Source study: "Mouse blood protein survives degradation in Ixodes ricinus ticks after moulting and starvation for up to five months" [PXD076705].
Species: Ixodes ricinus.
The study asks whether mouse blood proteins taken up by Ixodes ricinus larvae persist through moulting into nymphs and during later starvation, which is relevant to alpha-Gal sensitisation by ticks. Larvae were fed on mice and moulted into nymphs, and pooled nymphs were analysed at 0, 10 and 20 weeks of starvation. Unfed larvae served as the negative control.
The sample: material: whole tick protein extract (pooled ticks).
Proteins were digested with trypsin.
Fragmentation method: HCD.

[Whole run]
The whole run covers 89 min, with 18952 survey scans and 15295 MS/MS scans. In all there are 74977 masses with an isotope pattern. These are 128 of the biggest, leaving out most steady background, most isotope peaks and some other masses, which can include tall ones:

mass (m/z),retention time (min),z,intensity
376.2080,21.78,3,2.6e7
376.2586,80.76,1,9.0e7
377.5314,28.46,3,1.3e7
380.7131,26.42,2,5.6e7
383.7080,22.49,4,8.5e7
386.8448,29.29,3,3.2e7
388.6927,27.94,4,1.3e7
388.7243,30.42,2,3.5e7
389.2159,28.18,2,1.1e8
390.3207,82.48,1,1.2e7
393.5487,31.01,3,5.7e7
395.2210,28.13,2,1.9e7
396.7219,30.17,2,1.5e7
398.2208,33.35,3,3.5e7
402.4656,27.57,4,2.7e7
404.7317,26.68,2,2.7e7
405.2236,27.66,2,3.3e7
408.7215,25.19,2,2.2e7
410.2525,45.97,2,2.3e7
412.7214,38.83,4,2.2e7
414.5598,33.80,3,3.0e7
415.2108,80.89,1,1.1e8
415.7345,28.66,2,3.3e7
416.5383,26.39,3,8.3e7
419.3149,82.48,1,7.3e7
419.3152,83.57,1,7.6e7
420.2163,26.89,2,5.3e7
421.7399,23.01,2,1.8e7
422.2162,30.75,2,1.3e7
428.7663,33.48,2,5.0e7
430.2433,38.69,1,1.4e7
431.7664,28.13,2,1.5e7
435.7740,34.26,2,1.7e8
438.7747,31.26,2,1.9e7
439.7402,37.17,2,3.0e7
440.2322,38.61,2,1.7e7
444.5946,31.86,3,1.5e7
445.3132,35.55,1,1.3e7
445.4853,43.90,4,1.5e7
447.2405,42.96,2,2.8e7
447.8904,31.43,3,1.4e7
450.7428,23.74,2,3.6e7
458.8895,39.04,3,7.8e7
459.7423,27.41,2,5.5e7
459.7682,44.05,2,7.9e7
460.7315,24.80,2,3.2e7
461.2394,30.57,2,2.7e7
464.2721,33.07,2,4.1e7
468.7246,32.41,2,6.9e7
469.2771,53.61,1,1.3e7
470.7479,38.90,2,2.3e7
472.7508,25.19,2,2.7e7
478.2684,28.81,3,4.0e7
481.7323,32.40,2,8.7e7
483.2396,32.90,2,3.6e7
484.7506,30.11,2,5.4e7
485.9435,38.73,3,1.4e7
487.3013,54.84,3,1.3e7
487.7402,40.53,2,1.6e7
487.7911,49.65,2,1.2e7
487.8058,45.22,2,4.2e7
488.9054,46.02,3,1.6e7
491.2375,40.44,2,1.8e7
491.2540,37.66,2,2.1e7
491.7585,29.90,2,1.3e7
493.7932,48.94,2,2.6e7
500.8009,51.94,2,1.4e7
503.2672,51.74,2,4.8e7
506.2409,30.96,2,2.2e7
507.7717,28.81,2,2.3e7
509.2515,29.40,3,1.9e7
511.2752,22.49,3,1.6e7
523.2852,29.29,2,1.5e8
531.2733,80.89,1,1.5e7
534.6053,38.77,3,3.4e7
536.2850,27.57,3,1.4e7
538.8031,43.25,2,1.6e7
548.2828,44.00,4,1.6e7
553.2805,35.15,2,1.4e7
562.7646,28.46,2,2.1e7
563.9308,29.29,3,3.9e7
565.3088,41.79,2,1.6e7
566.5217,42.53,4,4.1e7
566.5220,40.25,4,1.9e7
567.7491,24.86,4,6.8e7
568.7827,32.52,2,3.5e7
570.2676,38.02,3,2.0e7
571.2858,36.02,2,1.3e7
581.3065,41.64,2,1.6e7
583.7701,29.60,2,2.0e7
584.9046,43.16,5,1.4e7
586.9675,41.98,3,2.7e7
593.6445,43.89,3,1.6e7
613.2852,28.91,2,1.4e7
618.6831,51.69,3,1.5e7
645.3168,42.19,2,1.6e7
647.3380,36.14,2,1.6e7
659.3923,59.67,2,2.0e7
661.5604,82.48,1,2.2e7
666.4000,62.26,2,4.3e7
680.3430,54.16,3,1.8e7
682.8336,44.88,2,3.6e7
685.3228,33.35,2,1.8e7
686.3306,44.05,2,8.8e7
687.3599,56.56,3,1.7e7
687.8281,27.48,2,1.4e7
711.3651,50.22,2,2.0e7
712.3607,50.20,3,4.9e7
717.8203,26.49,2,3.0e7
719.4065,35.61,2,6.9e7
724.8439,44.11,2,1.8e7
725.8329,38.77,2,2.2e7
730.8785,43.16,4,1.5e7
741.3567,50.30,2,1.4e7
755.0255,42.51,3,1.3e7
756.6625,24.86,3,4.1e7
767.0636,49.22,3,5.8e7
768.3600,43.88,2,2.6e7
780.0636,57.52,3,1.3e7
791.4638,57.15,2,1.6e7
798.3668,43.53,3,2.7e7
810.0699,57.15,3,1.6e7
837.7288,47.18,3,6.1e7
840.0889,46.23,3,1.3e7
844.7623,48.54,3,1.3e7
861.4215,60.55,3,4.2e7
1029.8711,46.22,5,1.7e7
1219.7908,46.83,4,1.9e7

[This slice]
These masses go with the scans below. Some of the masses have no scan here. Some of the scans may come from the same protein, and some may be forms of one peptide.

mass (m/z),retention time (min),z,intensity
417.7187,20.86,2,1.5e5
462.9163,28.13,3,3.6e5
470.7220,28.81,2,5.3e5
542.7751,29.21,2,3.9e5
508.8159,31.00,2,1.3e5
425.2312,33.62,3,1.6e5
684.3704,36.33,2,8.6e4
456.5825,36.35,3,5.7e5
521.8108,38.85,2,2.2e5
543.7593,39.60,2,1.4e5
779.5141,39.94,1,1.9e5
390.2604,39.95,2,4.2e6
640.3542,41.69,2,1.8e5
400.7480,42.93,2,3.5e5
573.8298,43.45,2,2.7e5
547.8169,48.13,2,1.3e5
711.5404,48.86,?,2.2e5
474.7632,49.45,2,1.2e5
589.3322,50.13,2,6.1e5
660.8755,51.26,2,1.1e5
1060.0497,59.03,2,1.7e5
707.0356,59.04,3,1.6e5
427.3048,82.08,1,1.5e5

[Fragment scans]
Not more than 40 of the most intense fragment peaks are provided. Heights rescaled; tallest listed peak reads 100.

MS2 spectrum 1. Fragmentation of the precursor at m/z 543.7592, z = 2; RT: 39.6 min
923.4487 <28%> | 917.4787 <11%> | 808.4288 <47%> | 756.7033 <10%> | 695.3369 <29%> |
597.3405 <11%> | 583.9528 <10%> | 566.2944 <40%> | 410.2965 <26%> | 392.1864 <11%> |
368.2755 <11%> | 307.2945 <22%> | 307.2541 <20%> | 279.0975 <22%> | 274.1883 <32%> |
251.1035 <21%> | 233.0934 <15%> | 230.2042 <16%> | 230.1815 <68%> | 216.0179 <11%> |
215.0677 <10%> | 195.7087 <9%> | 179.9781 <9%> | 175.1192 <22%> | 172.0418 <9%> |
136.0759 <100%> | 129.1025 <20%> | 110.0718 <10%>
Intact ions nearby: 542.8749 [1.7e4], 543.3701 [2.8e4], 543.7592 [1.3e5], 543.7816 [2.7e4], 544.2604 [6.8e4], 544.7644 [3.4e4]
Marked peaks: 175.1192 is y1, 274.1883 is y2, 566.2944 is y4, 695.3369 is y5, 808.4288 is y6, 923.4487 is y7, 279.0975 is b2, 392.1864 is b3, 251.1035 is a2, 136.0759 is Y immonium
Candidates:
- YDLEYEVR - 0.99
Protein: Putative troponin i (A0A0K8R7S4)

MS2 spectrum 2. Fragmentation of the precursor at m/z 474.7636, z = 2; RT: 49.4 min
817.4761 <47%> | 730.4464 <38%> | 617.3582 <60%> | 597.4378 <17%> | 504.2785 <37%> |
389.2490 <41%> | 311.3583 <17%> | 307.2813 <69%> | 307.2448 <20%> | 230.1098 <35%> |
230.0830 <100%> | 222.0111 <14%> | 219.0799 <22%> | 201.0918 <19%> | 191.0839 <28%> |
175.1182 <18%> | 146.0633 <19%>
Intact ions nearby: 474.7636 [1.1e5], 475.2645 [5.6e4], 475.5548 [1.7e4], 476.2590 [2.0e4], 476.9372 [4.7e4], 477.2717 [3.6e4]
Marked peaks: 175.1182 is y1, 389.2490 is y3, 504.2785 is y4, 617.3582 is y5, 730.4464 is y6, 817.4761 is y7, 219.0799 is b2, 191.0839 is a2
Candidates:
- MSILDLTR - 0.99
Protein: branched-chain-amino-acid transaminase (A0A0K8RJW5)

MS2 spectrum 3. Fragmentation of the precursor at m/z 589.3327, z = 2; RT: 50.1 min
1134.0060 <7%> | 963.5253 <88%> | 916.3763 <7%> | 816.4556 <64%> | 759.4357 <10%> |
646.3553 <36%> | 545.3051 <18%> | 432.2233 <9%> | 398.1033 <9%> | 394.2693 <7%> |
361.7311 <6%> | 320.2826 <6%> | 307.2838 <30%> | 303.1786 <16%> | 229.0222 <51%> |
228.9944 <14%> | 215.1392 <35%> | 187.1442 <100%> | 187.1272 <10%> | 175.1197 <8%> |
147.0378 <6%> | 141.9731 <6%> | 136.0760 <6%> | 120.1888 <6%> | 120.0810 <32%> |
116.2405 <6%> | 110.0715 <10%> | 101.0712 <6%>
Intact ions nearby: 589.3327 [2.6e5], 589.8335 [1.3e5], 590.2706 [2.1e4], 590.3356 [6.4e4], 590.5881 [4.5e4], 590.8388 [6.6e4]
Marked peaks: 175.1197 is y1, 303.1786 is y2, 432.2233 is y3, 545.3051 is y4, 646.3553 is y5, 759.4357 is y6, 816.4556 is y7, 963.5253 is y8, 215.1392 is b2, 187.1442 is a2, 101.0712 is Q immonium, 120.0810 is F immonium
Candidates:
- TLFGLTLEQR - 0.99
Protein: Bifunctional purine biosynthesis protein ATIC (V5IJL0)

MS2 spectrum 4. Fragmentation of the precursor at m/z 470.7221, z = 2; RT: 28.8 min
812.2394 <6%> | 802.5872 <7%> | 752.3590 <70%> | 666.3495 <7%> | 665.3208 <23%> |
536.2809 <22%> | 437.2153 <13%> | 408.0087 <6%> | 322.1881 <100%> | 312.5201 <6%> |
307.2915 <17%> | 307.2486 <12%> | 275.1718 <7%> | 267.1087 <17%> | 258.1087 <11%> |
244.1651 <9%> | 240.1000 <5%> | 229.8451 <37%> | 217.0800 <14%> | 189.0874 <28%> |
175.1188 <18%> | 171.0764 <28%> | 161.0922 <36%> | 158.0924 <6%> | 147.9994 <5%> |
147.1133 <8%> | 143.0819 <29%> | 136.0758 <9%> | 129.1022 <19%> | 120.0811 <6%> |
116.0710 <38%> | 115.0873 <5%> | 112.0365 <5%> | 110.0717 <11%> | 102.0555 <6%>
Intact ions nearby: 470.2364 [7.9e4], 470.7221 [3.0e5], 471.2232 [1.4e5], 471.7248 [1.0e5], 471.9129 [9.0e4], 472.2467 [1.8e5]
Marked peaks: 175.1188 is y1, 322.1881 is y2, 437.2153 is y3, 536.2809 is y4, 665.3208 is y5, 752.3590 is y6, 189.0874 is b2, 158.0924 is y1-NH3, 171.0764 is b2-H2O, 258.1087 is b3-H2O, 161.0922 is a2, 102.0555 is E immonium, 120.0811 is F immonium
Candidates:
- STSEVDFR - 0.99
Protein: Putative troponin i (A0A0K8R7S4)

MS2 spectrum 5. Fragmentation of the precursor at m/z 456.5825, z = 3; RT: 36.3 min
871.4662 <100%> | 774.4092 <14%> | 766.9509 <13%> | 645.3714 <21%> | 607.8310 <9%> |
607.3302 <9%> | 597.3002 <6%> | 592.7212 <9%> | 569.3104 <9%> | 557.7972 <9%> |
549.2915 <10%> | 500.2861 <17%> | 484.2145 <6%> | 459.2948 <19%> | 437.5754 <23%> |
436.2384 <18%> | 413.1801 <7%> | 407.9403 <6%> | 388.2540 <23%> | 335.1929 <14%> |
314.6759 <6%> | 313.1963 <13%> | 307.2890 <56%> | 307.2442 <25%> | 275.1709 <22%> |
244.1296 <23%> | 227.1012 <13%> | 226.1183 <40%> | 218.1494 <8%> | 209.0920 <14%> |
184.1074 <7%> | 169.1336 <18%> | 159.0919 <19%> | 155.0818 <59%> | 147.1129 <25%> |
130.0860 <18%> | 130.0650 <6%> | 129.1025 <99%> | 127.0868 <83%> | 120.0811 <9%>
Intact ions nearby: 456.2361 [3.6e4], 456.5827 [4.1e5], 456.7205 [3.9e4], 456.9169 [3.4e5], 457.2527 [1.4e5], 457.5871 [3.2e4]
Marked peaks: 147.1129 is y1, 218.1494 is y2, 275.1709 is y3, 388.2540 is y4, 459.2948 is y5, 645.3714 is y6, 774.4092 is y7, 871.4662 is y8, 436.2384 is y8(2+), 500.2861 is y9(2+), 557.7972 is y10(2+), 607.3302 is y11(2+), 437.5754 is y12(3+), 155.0818 is b2, 129.1025 is y1-H2O, 130.0860 is y1-NH3, 314.6759 is y6-NH3(2+), 549.2915 is y10-NH3(2+), 127.0868 is a2, 209.0920 is int(PE-H2O), 227.1012 is int(PE), 244.1296 is int(DK), 413.1801 is int(PEW), 597.3002 is int(PEWAL), 159.0919 is W immonium, 607.8310 is y11(2+)+i
Candidates:
- GPVDKPEWALGAK - 0.99
Protein: Putative troponin i (A0A0K8R7S4)

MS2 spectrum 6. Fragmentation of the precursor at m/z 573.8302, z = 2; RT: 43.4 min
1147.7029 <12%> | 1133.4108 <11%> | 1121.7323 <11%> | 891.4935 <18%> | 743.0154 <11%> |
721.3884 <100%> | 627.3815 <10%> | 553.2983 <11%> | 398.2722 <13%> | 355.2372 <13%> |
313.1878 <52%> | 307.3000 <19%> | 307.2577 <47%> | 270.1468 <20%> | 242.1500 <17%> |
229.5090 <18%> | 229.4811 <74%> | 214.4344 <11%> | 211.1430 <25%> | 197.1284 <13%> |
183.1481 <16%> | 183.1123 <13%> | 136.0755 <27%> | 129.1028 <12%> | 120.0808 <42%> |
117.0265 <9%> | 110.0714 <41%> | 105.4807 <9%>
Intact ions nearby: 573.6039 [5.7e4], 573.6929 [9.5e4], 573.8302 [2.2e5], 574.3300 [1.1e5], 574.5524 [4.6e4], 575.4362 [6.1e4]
Marked peaks: 553.2983 is y5, 721.3884 is y7, 891.4935 is y9, 313.1878 is b4, 129.1028 is y1-H2O, 242.1500 is int(ALG), 120.0808 is F immonium
Candidates:
- AALGIPAATSFK - 0.90
Protein: Bifunctional purine biosynthesis protein ATIC (V5IJL0)

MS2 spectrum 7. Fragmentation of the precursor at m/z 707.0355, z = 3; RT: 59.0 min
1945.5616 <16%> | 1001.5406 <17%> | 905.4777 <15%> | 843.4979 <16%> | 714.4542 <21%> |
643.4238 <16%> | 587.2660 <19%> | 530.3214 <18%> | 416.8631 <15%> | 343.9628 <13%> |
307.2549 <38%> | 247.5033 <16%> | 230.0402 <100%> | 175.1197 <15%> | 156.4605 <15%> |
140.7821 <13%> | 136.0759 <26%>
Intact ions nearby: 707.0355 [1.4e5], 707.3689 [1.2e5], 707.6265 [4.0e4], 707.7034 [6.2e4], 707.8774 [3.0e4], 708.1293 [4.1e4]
Marked peaks: 175.1197 is y1, 530.3214 is y4, 643.4238 is y5, 714.4542 is y6, 843.4979 is y7, 587.2660 is b6, 136.0759 is Y immonium
Candidates:
- EVSDGVIAPSYSAEALEILR - 0.90
Protein: Bifunctional purine biosynthesis protein ATIC (V5IJL0)

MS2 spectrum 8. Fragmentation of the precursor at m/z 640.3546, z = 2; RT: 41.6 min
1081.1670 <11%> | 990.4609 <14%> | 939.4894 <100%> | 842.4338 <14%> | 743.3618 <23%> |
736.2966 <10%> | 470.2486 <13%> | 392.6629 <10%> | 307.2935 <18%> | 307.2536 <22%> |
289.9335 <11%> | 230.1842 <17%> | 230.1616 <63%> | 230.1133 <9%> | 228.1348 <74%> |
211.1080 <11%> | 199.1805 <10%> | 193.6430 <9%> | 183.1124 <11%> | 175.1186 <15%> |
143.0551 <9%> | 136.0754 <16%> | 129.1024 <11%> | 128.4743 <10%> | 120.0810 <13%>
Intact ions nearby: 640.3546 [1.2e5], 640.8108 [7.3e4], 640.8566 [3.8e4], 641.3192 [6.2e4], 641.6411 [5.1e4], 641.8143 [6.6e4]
Marked peaks: 175.1186 is y1, 743.3618 is y6, 842.4338 is y7, 939.4894 is y8, 470.2486 is y8(2+), 228.1348 is b2, 211.1080 is b2-NH3
Candidates:
- LNIPVEEVNPR - 0.99
Protein: Sodium/potassium-transporting ATPase subunit alpha (A0A131XSK2)

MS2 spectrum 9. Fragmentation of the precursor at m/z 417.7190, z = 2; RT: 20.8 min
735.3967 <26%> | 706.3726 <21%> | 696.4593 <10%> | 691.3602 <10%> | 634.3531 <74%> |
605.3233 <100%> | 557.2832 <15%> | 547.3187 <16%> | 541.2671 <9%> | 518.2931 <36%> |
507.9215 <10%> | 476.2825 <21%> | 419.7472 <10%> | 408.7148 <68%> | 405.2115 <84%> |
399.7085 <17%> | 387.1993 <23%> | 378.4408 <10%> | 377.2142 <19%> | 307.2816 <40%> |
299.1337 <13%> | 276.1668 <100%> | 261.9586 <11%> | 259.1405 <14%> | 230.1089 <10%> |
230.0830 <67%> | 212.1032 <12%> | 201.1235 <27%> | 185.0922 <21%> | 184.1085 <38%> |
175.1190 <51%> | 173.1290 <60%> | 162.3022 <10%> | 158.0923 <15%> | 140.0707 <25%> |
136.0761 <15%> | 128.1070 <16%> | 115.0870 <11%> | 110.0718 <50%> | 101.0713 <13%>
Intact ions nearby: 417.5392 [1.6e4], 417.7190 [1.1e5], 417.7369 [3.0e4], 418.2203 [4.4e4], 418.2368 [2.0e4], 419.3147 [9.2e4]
Marked peaks: 175.1190 is y1, 276.1668 is y2, 405.2115 is y3, 518.2931 is y4, 605.3233 is y5, 706.3726 is y6, 158.0923 is y1-NH3, 259.1405 is y2-NH3, 387.1993 is y3-H2O, 212.1032 is b2-H2O, 299.1337 is b3-H2O, 541.2671 is b5-H2O, 101.0713 is a1, 408.7148 is precursor-H2O(2+), 173.1290 is int(SL-CO), 201.1235 is int(SL)
Candidates:
- QTSLETR - 0.99
Protein: Bifunctional purine biosynthesis protein ATIC (V5IJL0)

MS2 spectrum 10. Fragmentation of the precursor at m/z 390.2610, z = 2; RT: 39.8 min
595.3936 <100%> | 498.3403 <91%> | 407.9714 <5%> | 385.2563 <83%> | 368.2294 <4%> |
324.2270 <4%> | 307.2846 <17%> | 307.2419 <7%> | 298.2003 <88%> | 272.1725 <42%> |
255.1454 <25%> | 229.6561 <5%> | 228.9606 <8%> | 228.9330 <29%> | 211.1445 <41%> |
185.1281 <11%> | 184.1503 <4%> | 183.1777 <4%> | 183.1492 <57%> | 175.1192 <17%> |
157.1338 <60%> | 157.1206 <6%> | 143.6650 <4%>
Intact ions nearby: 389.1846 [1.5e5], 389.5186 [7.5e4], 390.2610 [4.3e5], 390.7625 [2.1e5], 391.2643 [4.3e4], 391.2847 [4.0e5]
Marked peaks: 175.1192 is y1, 272.1725 is y2, 385.2563 is y3, 498.3403 is y4, 595.3936 is y5, 298.2003 is y5(2+), 185.1281 is b2, 255.1454 is y2-NH3, 368.2294 is y3-NH3, 157.1338 is a2, 183.1492 is int(LP-CO), 211.1445 is int(LP), 324.2270 is int(LPL), 184.1503 is int(LP-CO)+i
Candidates:
- ALPLIPR - 0.98
Protein: Putative cuticular protein (A0A0K8RB19)

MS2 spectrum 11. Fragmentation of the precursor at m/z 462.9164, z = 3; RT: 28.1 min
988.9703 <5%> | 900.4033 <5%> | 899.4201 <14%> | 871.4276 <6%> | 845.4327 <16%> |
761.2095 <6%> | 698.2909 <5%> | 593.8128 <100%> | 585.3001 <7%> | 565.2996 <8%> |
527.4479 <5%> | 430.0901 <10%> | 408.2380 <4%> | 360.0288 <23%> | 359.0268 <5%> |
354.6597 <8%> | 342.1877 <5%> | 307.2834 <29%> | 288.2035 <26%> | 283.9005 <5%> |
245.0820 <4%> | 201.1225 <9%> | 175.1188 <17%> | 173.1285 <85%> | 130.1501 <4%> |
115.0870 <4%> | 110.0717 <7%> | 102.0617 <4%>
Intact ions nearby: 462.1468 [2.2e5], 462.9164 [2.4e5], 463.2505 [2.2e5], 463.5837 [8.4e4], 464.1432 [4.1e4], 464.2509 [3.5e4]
Marked peaks: 175.1188 is y1, 288.2035 is y2, 845.4327 is y7, 565.2996 is y9(2+), 593.8128 is y10(2+), 201.1225 is b2, 585.3001 is y10-NH3(2+), 173.1285 is a2, 342.1877 is int(GQR)
Candidates:
- SLGQRPTETELR - 0.90
Protein: Putative nonmuscle myosin essential light chain (A0A147BMM0)

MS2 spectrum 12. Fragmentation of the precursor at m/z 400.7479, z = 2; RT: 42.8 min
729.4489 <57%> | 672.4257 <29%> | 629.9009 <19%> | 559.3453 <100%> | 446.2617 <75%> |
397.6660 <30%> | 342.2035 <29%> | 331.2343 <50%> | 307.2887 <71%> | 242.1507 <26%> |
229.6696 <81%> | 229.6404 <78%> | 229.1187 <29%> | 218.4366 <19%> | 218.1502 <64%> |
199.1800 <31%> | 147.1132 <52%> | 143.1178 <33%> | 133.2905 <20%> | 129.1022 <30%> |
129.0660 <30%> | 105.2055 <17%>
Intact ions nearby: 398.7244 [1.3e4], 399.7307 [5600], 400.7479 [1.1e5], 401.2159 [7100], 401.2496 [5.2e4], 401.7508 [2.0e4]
Marked peaks: 147.1132 is y1, 218.1502 is y2, 331.2343 is y3, 446.2617 is y4, 559.3453 is y5, 672.4257 is y6, 729.4489 is y7, 129.0660 is b2, 242.1507 is b3, 129.1022 is y1-H2O, 229.1187 is int(LD), 342.2035 is int(LLD)
Candidates:
- AGLLDLAK - 0.99
Protein: Bifunctional purine biosynthesis protein ATIC (V5IJL0)

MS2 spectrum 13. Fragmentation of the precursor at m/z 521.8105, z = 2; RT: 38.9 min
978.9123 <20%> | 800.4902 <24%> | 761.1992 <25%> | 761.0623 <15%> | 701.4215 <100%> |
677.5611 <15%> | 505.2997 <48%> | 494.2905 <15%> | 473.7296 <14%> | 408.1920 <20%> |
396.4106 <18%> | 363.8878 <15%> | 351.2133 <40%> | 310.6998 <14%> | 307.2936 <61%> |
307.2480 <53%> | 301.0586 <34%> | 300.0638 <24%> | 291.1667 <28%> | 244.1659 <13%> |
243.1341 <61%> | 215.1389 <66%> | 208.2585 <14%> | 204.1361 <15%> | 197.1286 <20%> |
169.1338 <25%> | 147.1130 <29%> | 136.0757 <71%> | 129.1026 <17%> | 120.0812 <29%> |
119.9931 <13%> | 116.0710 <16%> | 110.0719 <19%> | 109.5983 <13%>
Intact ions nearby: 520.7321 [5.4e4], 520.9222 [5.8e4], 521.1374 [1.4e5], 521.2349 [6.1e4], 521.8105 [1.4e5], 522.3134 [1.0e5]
Marked peaks: 147.1130 is y1, 204.1361 is y2, 291.1667 is y3, 505.2997 is y5, 701.4215 is y7, 351.2133 is y7(2+), 800.4902 is y8, 243.1341 is b2, 129.1026 is y1-H2O, 215.1389 is a2, 169.1338 is int(VP-CO), 197.1286 is int(VP)
Candidates:
- EIVPVTISGK - 0.99
Protein: Putative 3-oxoacyl coa thiolase (V5HD35)

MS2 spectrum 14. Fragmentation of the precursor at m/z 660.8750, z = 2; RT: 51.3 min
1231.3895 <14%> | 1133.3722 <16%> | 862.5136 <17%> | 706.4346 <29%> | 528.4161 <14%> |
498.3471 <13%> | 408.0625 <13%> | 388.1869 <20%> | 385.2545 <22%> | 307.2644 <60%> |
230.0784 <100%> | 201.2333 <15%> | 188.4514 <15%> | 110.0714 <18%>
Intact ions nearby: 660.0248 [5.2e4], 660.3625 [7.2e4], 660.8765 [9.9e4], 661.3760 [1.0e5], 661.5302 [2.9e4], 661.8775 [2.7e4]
Marked peaks: 385.2545 is y3, 498.3471 is y4, 706.4346 is y6, 862.5136 is y8, 388.1869 is b3, 110.0714 is H immonium
Candidates:
- (-17.03)-QYLAGVAHLPLR - 0.90
Protein: Bifunctional purine biosynthesis protein ATIC (V5IJL0)

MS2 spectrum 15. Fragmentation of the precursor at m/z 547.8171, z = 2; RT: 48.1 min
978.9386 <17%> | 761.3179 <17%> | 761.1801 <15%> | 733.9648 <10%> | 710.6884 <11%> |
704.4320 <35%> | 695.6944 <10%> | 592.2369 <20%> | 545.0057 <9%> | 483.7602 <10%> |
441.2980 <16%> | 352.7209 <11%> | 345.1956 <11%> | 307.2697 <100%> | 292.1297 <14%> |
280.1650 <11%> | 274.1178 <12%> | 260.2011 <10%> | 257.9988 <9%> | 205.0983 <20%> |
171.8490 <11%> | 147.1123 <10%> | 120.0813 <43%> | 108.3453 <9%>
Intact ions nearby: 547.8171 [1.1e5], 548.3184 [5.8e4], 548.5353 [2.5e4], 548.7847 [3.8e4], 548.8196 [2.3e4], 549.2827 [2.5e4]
Marked peaks: 147.1123 is y1, 260.2011 is y2, 704.4320 is y6, 352.7209 is y6(2+), 205.0983 is b2, 292.1297 is b3, 274.1178 is b3-H2O, 120.0813 is F immonium
Candidates:
- FGSVPTVFLK - 0.99
Protein: Putative 3-oxoacyl coa thiolase (V5HD35)

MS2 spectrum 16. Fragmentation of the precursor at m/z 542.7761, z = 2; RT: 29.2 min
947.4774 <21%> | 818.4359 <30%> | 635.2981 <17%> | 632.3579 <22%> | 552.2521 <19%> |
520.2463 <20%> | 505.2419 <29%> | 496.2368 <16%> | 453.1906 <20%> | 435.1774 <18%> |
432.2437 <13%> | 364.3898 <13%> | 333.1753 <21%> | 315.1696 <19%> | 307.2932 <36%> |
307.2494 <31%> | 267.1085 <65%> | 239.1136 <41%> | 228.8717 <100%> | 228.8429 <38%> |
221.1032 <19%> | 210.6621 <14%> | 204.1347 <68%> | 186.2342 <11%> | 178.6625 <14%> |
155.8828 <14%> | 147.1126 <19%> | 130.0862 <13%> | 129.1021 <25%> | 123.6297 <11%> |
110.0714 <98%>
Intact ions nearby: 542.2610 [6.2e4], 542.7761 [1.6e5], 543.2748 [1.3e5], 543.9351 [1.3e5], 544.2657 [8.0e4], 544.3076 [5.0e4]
Marked peaks: 147.1126 is y1, 204.1347 is y2, 333.1753 is y3, 432.2437 is y4, 632.3579 is y6, 818.4359 is y7, 947.4774 is y8, 267.1085 is b2, 453.1906 is b3, 552.2521 is b4, 129.1021 is y1-H2O, 130.0862 is y1-NH3, 315.1696 is y3-H2O, 435.1774 is b3-H2O, 635.2981 is b5-H2O, 239.1136 is a2, 110.0714 is H immonium
Candidates:
- HEWVTVEGK - 0.99
Protein: Glycine cleavage system H protein (V5HN21)

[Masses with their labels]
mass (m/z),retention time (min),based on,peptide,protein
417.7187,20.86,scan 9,QTSLETR,Bifunctional purine biosynthesis protein ATIC (V5IJL0)
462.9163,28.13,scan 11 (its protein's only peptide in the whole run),SLGQRPTETELR,Putative nonmuscle myosin essential light chain (A0A147BMM0) (rests on one peptide)
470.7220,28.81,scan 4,STSEVDFR,Putative troponin i (A0A0K8R7S4)
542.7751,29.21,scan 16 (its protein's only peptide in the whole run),HEWVTVEGK,Glycine cleavage system H protein (V5HN21) (rests on one peptide)
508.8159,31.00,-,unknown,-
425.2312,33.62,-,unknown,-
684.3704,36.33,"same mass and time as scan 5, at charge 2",GPVDKPEWALGAK,Putative troponin i (A0A0K8R7S4)
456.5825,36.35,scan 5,GPVDKPEWALGAK,Putative troponin i (A0A0K8R7S4)
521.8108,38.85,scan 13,EIVPVTISGK,Putative 3-oxoacyl coa thiolase (V5HD35)
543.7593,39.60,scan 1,YDLEYEVR,Putative troponin i (A0A0K8R7S4)
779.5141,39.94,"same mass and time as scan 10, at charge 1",ALPLIPR,Putative cuticular protein (A0A0K8RB19)
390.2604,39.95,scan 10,ALPLIPR,Putative cuticular protein (A0A0K8RB19)
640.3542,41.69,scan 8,LNIPVEEVNPR,Sodium/potassium-transporting ATPase subunit alpha (A0A131XSK2)
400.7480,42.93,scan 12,AGLLDLAK,Bifunctional purine biosynthesis protein ATIC (V5IJL0)
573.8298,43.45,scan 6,AALGIPAATSFK,Bifunctional purine biosynthesis protein ATIC (V5IJL0)
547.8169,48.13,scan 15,FGSVPTVFLK,Putative 3-oxoacyl coa thiolase (V5HD35)
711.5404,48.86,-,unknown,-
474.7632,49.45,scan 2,MSILDLTR,branched-chain-amino-acid transaminase (A0A0K8RJW5)
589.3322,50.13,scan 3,TLFGLTLEQR,Bifunctional purine biosynthesis protein ATIC (V5IJL0)
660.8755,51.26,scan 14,(-17.03)-QYLAGVAHLPLR,Bifunctional purine biosynthesis protein ATIC (V5IJL0)
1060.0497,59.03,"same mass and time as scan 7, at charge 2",EVSDGVIAPSYSAEALEILR,Bifunctional purine biosynthesis protein ATIC (V5IJL0)
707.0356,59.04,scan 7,EVSDGVIAPSYSAEALEILR,Bifunctional purine biosynthesis protein ATIC (V5IJL0)
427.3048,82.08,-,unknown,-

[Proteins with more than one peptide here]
- Scans 1, 4 and 5: 3 peptides of Putative troponin i (A0A0K8R7S4). These scans cover residues 131-138, 178-185 and 203-215 of its 220 residues.
- Scans 3, 6, 7, 9, 12 and 14: 6 peptides of Bifunctional purine biosynthesis protein ATIC (V5IJL0). These scans cover residues 16-23, 166-172, 197-208, 256-267, 337-356 and 381-390 of its 593 residues.
- Scans 13 and 15: 2 peptides of Putative 3-oxoacyl coa thiolase (V5HD35). These scans cover residues 181-190 and 212-221 of its 419 residues.